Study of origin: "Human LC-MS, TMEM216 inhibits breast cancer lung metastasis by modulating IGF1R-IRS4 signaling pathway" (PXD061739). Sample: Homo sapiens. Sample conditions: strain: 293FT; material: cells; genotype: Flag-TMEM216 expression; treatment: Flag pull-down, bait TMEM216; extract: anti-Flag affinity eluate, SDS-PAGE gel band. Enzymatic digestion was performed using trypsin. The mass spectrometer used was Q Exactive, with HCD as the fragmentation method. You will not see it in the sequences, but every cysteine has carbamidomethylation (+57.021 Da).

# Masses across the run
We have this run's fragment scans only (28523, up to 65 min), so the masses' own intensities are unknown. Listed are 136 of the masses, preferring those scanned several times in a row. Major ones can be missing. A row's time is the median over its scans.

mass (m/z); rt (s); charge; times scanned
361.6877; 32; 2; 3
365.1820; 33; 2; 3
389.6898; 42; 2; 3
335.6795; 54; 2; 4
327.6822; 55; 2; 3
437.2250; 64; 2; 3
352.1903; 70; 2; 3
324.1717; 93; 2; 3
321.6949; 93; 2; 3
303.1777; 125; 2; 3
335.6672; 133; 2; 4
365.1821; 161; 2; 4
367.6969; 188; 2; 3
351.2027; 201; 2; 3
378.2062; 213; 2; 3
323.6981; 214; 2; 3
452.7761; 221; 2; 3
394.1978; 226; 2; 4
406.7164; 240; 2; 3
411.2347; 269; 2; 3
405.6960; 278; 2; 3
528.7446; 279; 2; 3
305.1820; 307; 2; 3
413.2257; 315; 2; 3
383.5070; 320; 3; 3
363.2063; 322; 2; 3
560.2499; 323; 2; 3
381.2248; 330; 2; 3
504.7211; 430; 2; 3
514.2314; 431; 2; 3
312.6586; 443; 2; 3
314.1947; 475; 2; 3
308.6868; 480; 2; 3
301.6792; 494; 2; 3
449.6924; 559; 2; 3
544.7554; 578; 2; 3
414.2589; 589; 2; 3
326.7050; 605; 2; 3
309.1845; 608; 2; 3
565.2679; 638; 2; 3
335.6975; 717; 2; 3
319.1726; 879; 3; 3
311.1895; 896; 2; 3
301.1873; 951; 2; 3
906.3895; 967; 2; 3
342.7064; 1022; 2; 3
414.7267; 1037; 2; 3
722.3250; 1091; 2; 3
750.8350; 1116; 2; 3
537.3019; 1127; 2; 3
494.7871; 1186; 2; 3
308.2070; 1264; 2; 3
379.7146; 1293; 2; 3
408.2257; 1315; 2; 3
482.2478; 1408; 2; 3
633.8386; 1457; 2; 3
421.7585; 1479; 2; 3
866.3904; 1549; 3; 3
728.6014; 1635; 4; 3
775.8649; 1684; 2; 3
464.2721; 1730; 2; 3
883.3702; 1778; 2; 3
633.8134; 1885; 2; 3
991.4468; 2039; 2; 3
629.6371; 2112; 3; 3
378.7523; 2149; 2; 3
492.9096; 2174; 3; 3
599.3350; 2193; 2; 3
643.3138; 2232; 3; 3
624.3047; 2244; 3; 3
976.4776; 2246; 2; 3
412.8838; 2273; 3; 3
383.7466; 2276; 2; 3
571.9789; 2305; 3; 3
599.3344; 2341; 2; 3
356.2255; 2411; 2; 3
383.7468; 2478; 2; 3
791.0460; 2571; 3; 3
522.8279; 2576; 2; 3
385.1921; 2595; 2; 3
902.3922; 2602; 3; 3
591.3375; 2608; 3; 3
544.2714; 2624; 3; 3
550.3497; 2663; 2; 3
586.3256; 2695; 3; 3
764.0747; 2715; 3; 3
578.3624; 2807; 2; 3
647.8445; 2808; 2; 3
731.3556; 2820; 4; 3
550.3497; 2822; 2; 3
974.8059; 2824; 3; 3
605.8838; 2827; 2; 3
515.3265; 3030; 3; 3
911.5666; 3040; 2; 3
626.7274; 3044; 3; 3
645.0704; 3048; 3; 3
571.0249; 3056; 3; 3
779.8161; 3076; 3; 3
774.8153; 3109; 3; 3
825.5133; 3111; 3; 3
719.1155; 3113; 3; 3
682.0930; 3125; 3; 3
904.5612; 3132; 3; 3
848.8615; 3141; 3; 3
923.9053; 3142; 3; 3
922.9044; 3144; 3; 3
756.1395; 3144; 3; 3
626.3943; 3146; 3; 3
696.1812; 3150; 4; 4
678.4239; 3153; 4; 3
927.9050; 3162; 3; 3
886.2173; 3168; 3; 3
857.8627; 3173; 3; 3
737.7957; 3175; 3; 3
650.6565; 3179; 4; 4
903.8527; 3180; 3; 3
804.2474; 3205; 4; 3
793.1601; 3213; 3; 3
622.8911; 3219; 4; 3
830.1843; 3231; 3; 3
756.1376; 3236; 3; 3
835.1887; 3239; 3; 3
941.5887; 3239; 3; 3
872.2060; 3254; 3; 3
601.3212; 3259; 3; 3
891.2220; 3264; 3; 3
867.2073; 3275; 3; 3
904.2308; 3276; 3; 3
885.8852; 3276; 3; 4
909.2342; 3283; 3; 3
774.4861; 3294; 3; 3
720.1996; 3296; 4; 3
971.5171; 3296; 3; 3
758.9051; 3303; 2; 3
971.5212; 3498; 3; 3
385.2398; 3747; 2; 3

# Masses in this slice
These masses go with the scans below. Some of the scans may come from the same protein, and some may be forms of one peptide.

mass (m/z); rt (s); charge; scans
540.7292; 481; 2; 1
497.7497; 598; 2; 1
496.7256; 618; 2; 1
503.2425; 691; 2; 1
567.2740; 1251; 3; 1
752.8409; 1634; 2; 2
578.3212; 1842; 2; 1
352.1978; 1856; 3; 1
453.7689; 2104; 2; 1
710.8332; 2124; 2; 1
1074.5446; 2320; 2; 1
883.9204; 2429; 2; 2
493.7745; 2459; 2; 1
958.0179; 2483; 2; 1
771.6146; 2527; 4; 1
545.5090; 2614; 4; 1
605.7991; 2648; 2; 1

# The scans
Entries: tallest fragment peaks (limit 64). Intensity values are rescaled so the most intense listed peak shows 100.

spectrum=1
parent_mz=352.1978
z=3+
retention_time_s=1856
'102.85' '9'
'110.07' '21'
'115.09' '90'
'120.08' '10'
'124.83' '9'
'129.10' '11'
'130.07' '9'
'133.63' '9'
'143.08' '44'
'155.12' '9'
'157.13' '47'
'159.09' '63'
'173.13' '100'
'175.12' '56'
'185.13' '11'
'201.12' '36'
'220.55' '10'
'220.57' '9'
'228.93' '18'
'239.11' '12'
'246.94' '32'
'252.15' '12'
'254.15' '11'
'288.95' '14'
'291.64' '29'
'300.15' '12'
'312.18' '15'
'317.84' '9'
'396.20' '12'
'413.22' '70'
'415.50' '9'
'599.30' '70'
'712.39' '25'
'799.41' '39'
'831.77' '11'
Peak annotations: 173.13: internal-LS-CO, 115.09: a2, 599.30: y4, 413.22: y3, 159.09: imm(W), 175.12: y1, 157.13: internal-AL-CO, 143.08: b2, 799.41: y6, 201.12: internal-LS, 291.64: y4-NH3++, 712.39: y5, 110.07: imm(H), 312.18: y2, 239.11: internal-TH, 300.15: y4++, 396.20: y3-NH3, 185.13: internal-AL
Assignment: AALSLWTHR
Reliability: high, 99%

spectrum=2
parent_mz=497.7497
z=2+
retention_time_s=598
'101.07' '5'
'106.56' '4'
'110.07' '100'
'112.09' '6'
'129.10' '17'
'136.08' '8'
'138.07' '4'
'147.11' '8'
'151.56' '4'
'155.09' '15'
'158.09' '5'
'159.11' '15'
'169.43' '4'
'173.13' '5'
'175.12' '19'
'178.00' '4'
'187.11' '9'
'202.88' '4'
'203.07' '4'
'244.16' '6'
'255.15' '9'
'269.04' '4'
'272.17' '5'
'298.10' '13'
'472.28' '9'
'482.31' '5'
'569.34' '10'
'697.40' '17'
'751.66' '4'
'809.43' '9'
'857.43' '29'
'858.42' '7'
Peak annotations: 110.07: imm(H), 857.43: y7, 175.12: y1, 697.40: y6, 298.10: b2, 569.34: y5, 255.15: y2-NH3, 112.09: imm(R-NH3), 482.31: y4, 158.09: y1-NH3, 272.17: y2, 101.07: imm(Q)
Assignment: HCQSPLPR
Reliability: high, 99%

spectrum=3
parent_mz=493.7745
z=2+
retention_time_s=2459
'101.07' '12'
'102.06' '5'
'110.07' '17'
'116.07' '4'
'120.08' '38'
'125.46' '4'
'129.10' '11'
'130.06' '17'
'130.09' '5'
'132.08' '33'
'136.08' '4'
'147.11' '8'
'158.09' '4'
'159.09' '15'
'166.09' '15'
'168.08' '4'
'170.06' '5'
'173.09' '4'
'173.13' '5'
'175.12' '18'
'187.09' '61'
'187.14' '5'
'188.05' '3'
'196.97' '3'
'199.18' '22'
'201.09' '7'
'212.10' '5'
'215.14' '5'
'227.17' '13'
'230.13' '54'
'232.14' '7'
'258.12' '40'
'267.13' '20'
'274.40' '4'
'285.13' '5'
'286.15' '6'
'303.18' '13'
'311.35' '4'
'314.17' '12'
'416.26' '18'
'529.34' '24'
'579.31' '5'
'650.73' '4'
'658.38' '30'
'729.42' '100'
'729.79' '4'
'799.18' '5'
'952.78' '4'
Peak annotations: 729.42: y7, 230.13: a2, 258.12: b2, 658.38: y6, 529.34: y5, 199.18: internal-LL-CO, 416.26: y4, 175.12: y1, 159.09: imm(W), 227.17: internal-LL, 303.18: y3, 314.17: internal-AEL, 232.14: y2, 201.09: internal-AE, 286.15: y3-NH3, 102.06: imm(E), 158.09: y1-NH3, 173.09: internal-AE-CO
Assignment: AWAELLAGR
Reliability: high, 99%

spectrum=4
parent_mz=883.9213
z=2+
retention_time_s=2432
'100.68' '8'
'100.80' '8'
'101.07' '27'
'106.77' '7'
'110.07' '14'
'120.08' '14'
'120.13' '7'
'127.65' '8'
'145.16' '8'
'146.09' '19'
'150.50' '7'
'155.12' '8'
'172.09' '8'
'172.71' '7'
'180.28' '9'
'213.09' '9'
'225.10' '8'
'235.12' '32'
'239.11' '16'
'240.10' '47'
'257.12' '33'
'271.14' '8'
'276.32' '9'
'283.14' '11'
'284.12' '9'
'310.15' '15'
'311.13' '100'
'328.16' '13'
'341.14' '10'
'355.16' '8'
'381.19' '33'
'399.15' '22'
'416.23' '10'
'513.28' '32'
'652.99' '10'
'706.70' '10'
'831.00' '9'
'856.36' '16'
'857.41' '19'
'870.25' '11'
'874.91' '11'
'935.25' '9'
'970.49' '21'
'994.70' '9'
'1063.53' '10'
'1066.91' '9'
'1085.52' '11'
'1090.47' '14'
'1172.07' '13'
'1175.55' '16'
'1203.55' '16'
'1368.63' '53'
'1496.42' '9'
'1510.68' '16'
Peak annotations: 311.13: b3-NH3, 1368.63: y12, 240.10: b2-NH3, 381.19: b4-H2O, 257.12: b2, 235.12: internal-PH, 513.28: y4, 101.07: a1, 399.15: internal-PDAD, 970.49: y8, 857.41: y7, 1510.68: y14, 239.11: b2-H2O, 310.15: b3-H2O, 120.08: imm(F), 110.07: imm(H), 328.16: b3, 874.91: precursor-H2O++, 1085.52: y9, 416.23: y3, 213.09: internal-PD, 355.16: internal-QEP, 271.14: internal-QAA
Assignment: QQAAPDADLSQEPHLF
Reliability: high, 99%

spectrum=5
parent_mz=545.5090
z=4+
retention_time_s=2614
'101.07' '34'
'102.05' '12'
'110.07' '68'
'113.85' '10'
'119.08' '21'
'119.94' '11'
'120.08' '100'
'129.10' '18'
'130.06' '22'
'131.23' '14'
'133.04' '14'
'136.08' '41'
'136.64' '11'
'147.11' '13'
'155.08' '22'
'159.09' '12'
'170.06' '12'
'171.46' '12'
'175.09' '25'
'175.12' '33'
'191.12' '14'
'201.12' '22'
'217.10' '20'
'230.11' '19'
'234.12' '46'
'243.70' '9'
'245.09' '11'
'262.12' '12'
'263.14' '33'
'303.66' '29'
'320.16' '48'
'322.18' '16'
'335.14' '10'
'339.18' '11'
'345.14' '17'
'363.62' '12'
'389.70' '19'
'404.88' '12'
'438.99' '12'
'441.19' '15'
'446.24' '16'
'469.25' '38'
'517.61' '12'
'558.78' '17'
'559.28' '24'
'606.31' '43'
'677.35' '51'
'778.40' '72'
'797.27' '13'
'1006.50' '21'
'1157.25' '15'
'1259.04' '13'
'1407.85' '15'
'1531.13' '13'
Peak annotations: 120.08: imm(F), 778.40: y6, 110.07: imm(H), 677.35: y5, 234.12: a2, 606.31: y4, 469.25: y3, 101.07: imm(Q), 175.12: y1, 303.66: y4++, 559.28: y9-NH3++, 1006.50: y8, 230.11: internal-TQ, 389.70: y6++, 558.78: y9-H2O++, 345.14: internal-TQD, 322.18: y2, 446.24: y7++, 133.04: imm(C(cam)), 262.12: b2, 339.18: y5++, 245.09: b2-NH3
Assignment: NFCSHGGALTQDITAHFFR
Reliability: high, 99%

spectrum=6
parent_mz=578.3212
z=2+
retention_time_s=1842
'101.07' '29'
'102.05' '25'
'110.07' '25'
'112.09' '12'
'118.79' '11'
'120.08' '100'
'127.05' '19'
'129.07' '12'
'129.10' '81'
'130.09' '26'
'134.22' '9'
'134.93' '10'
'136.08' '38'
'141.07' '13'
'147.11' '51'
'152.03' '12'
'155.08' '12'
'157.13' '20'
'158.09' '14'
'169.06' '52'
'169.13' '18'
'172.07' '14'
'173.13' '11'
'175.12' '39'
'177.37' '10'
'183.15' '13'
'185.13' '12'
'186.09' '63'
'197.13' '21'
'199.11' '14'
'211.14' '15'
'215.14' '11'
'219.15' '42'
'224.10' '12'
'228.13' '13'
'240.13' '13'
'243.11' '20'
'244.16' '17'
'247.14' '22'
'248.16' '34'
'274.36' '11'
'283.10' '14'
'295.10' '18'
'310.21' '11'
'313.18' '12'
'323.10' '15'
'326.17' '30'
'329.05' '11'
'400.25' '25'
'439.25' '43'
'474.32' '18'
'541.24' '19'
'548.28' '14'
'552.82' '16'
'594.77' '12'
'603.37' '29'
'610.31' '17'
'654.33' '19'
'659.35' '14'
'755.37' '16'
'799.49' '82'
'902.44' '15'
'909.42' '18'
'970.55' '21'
Peak annotations: 799.49: y7, 129.10: y1-H2O, 186.09: b2, 169.06: b2-NH3, 147.11: y1, 439.25: internal-PVEL, 248.16: y2, 326.17: internal-PVE, 101.07: imm(Q), 603.37: y5, 130.09: y1-NH3, 102.05: imm(E), 400.25: y7++, 970.55: y9, 243.11: b3, 474.32: y4, 158.09: a2
Assignment: GQGNPVELITK
Reliability: high, 99%

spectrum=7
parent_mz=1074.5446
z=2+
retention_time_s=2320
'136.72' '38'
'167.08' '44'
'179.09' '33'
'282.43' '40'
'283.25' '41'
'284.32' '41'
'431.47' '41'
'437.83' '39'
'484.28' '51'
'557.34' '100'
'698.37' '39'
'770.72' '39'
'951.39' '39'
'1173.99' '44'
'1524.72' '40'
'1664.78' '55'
Peak annotations: 557.34: y5, 1664.78: y15, 484.28: b5
Assignment: LPSSVLCGSSFQAEQPITAR
Reliability: low, 60%

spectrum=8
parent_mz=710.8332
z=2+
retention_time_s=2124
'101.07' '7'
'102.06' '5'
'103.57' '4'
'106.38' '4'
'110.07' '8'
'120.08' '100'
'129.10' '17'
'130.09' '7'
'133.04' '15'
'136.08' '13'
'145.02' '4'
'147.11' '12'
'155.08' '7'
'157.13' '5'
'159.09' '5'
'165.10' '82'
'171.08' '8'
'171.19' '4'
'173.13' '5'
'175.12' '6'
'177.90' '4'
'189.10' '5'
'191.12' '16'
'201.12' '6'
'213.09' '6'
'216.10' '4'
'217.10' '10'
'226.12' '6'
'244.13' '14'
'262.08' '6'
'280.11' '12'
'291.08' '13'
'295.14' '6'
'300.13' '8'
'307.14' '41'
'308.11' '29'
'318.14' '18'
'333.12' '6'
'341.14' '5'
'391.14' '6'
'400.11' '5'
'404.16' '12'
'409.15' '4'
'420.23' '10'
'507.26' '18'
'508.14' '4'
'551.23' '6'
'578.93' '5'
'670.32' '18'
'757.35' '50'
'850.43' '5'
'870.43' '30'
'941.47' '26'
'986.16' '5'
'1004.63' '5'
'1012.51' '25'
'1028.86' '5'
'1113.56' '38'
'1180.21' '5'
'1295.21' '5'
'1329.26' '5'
Peak annotations: 120.08: imm(F), 757.35: y6, 307.14: y2, 1113.56: y10, 870.43: y7, 308.11: b2, 941.47: y8, 1012.51: y9, 507.26: y4, 670.32: y5, 129.10: y1-H2O, 133.04: imm(C(cam)), 244.13: internal-TAA, 136.08: imm(Y), 147.11: y1, 404.16: internal-CTAA, 280.11: a2, 420.23: y3, 130.09: y1-NH3, 391.14: b3-H2O, 551.23: b5, 333.12: internal-CTA, 226.12: internal-TAA-H2O, 201.12: internal-IS, 173.13: internal-IS-CO, 409.15: b3
Assignment: FCTAAISYSLCK
Reliability: high, 99%

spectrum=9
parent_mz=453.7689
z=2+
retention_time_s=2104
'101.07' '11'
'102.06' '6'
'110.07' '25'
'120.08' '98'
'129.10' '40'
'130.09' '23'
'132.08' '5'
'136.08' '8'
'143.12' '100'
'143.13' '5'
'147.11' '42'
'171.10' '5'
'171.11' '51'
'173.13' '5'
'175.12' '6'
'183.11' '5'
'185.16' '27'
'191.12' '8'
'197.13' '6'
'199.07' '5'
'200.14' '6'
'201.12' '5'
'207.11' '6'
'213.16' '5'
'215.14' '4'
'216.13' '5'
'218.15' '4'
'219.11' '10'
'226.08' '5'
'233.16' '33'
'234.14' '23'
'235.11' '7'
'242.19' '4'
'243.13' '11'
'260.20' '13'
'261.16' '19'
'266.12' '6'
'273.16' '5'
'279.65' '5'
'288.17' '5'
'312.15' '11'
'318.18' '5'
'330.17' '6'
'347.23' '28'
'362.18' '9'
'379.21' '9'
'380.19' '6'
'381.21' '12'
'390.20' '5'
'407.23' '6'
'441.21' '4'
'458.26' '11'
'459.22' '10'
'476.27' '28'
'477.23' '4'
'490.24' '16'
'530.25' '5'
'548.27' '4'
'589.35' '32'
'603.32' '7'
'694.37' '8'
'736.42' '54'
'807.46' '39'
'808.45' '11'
Peak annotations: 143.12: a2, 120.08: imm(F), 736.42: y6, 171.11: b2, 147.11: y1, 129.10: y1-H2O, 807.46: y7, 233.16: internal-FI-CO, 589.35: y5, 347.23: y3, 476.27: y4, 130.09: y1-NH3, 261.16: internal-FI, 260.20: y2, 312.15: internal-IES-H2O, 458.26: y4-H2O, 243.13: internal-IE, 219.11: internal-AF, 191.12: internal-AF-CO, 102.06: imm(E), 330.17: internal-IES, 173.13: internal-SL-CO, 390.20: internal-FIE, 201.12: internal-SL, 318.18: b3, 183.11: internal-SL-H2O, 242.19: y2-H2O, 215.14: internal-IE-CO
Assignment: VAFIESLK
Reliability: high, 99%

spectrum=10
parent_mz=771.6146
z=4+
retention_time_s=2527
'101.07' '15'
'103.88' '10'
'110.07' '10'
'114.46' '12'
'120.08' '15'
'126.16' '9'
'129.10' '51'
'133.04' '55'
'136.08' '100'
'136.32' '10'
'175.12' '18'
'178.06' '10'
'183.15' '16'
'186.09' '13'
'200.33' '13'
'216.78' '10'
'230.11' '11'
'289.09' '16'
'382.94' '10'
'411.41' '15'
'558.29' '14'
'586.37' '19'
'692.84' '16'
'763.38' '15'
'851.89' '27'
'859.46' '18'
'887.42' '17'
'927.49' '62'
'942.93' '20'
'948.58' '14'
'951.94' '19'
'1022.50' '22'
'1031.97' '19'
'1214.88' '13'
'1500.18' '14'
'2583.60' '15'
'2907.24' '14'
Peak annotations: 136.08: imm(Y), 927.49: y9, 133.04: imm(C(cam)), 851.89: y16++, 1022.50: b9, 942.93: y18-NH3++, 586.37: y6, 175.12: y1, 859.46: b8, 887.42: y17++, 692.84: y13++, 183.15: a2, 289.09: internal-CQ, 763.38: y15-NH3++, 101.07: imm(Q), 558.29: internal-PPSLY, 230.11: internal-SAA
Assignment: IPPSLYSTYCQACSAAEEKPEDAALGVR
Reliability: fairly high, 90%

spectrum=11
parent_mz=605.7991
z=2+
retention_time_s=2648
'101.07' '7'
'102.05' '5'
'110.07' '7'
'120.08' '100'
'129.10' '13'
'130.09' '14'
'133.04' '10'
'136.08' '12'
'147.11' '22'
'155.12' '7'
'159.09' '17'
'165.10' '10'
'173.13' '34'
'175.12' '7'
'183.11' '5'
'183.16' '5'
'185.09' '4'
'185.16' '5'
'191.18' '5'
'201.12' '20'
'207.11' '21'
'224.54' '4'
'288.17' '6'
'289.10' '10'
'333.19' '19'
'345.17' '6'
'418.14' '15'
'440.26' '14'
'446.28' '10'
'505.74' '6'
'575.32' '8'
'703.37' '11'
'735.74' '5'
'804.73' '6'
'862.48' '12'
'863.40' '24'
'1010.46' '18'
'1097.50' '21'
Peak annotations: 120.08: imm(F), 173.13: a2, 863.40: y6, 147.11: y1, 1097.50: y8, 201.12: b2, 333.19: y2, 1010.46: y7, 159.09: imm(W), 418.14: internal-CQE, 130.09: y1-NH3, 129.10: y1-H2O, 703.37: y5, 446.28: y3, 289.10: internal-CQ, 133.04: imm(C(cam)), 575.32: y4, 101.07: imm(Q), 505.74: y7++, 102.05: imm(E), 183.11: b2-H2O
Assignment: LSFCQELWK
Reliability: high, 99%

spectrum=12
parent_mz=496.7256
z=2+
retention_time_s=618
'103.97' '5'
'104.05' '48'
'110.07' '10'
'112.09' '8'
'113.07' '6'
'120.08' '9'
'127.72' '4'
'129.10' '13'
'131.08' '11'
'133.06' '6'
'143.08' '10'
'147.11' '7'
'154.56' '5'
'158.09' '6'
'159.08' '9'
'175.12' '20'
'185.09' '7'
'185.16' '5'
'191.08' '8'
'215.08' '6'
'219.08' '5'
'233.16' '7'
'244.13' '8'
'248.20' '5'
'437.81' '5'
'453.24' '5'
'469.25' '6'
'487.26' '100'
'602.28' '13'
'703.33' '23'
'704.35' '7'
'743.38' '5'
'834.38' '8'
Peak annotations: 487.26: y4, 104.05: imm(M), 703.33: y6, 175.12: y1, 602.28: y5, 131.08: a2, 159.08: b2, 191.08: internal-SM-CO, 244.13: y4++, 834.38: y7, 112.09: imm(R-NH3), 185.09: internal-PS, 158.09: y1-NH3, 469.25: y4-H2O, 219.08: internal-SM
Assignment: ASMTDPSQR
Reliability: high, 99%

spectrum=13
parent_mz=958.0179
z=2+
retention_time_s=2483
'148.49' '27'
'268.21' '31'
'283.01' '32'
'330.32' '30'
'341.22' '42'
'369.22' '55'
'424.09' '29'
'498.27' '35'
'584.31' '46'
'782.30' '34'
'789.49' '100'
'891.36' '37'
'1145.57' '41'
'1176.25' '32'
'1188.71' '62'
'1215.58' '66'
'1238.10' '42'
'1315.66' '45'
Peak annotations: 1215.58: y13, 584.31: y6, 341.22: b3
Assignment: LVQLFVAGDTSTVSPPAGR
Reliability: low, 60%

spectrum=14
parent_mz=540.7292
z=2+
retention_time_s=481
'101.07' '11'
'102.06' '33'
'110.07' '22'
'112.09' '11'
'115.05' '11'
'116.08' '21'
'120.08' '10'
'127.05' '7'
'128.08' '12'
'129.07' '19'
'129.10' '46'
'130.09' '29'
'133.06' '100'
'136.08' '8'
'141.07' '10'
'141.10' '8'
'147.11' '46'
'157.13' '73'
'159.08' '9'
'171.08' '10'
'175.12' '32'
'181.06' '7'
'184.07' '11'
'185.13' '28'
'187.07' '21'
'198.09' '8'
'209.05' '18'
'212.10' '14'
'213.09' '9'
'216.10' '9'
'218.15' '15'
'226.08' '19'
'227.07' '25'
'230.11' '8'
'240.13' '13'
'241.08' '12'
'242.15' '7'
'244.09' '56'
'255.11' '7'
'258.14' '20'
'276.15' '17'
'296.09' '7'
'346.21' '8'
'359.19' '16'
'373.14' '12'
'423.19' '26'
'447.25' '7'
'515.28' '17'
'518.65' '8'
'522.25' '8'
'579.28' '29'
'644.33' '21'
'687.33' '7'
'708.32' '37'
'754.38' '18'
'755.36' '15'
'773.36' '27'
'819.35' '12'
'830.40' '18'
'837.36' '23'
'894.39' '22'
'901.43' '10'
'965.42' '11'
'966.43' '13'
Peak annotations: 244.09: b2, 129.10: y1-H2O, 147.11: y1, 708.32: y6, 102.06: imm(E), 130.09: y1-NH3, 579.28: y5, 773.36: y7-CH4SO, 423.19: y3, 227.07: b2-NH3, 837.36: y7, 644.33: y6-CH4SO, 258.14: y2-H2O, 226.08: b2-H2O, 276.15: y2, 515.28: y5-CH4SO, 359.19: y3-CH4SO, 819.35: y7-H2O, 373.14: b3, 101.07: imm(Q), 965.42: y8, 901.43: y8-CH4SO, 216.10: a2
Assignment: DQEEGVM(ox)EK
Reliability: high, 99%

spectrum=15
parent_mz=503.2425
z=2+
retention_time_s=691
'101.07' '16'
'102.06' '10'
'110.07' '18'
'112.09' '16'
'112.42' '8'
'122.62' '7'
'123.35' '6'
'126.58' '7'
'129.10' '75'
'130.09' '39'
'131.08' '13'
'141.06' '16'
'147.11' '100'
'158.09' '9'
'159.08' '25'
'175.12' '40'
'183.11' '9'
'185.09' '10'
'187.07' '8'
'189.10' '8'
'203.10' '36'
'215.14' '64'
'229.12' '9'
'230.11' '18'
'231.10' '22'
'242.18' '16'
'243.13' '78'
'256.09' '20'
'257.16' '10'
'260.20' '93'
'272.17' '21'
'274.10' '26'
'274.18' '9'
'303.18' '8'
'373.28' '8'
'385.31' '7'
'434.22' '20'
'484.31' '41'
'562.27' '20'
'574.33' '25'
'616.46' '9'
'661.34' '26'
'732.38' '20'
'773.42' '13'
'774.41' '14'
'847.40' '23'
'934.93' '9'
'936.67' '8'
Peak annotations: 175.12: y1, 661.34: y5, 274.10: b3, 159.08: b2, 847.40: y7, 256.09: b3-H2O, 434.22: y3, 732.38: y6, 562.27: y4, 141.06: b2-H2O, 112.09: imm(R-NH3), 101.07: imm(Q), 131.08: a2, 158.09: y1-NH3, 303.18: y2
Assignment: ASDAVQMQR
Reliability: high, 99%

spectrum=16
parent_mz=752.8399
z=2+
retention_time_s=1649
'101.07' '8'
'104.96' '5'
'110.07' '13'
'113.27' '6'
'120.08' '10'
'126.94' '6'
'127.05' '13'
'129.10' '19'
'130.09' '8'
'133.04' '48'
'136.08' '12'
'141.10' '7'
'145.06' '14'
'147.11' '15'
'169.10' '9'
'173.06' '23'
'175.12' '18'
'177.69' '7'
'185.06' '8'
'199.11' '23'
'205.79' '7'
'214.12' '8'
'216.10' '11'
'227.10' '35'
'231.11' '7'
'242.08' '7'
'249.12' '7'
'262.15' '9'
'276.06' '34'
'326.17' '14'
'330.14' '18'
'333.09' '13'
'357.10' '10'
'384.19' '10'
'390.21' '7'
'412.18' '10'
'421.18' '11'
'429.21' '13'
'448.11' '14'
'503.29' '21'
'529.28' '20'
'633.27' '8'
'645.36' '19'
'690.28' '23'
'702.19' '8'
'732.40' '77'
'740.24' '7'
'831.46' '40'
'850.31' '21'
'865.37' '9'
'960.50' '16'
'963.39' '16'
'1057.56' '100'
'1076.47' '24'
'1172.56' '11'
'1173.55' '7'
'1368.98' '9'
Peak annotations: 1057.56: y10, 732.40: y7, 133.04: imm(C(cam)), 831.46: y8, 227.10: internal-PE, 276.06: internal-DC, 173.06: b2, 199.11: internal-PE-CO, 503.29: y4, 529.28: y10++, 645.36: y6, 175.12: y1, 960.50: y9, 326.17: internal-PEV, 448.11: b4, 145.06: a2, 333.09: b3, 216.10: internal-QS, 1172.56: y11, 262.15: y2, 101.07: imm(Q), 390.21: y3
Assignment: GDCDPEVSAALQSR
Reliability: high, 99%

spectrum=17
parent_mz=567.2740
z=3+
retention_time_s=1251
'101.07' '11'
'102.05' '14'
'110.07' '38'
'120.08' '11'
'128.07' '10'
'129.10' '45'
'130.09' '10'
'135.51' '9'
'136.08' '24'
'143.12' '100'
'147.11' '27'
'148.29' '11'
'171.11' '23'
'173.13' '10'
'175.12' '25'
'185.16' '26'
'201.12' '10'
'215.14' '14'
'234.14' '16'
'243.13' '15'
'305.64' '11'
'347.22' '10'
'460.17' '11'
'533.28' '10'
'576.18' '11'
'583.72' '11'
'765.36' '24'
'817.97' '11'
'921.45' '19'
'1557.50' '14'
Peak annotations: 143.12: a2, 129.10: y1-H2O, 110.07: imm(H), 147.11: y1, 765.36: y14++, 171.11: b2, 234.14: y2, 243.13: internal-EI, 215.14: internal-EI-CO, 102.05: imm(E), 130.09: y1-NH3, 347.22: y3, 201.12: internal-IS, 173.13: internal-IS-CO
Assignment: AVLGHNEDDSSVEISK
Reliability: fairly high, 90%

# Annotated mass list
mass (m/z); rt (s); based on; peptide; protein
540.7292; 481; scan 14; DQEEGVM(ox)EK; SLC39A14
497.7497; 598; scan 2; HCQSPLPR; FANCA
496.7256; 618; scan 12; ASMTDPSQR; FANCA
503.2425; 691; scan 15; ASDAVQMQR; FANCA
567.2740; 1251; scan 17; AVLGHNEDDSSVEISK; FANCA
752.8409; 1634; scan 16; GDCDPEVSAALQSR; FANCA
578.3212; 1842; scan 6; GQGNPVELITK; FANCA
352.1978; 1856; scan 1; AALSLWTHR; FANCA
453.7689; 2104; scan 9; VAFIESLK; FANCA
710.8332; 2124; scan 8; FCTAAISYSLCK; FANCA
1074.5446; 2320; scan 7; LPSSVLCGSSFQAEQPITAR (uncertain); FANCA, if the peptide is right
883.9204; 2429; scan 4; QQAAPDADLSQEPHLF; FANCA
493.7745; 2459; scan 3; AWAELLAGR; FANCA
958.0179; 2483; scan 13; LVQLFVAGDTSTVSPPAGR (uncertain); FANCA, if the peptide is right
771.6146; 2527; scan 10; IPPSLYSTYCQACSAAEEKPEDAALGVR; FANCA
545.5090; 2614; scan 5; NFCSHGGALTQDITAHFFR; FANCA
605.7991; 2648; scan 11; LSFCQELWK; FANCA

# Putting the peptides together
- Scans 1, 2, 3, 4, 5, 6, 8, 9, 10, 11, 12, 15, 16 and 17: 14 peptides of Fanconi anemia group A protein (FANCA, O15360). These scans cover residues 21-29, 164-172, 336-344, 601-608, 613-640, 662-670, 686-701, 836-847, 906-914, 1118-1136, 1188-1195, 1388-1398 and 1426-1455 of its 1455 residues. Scans 7 and 13 may belong here too.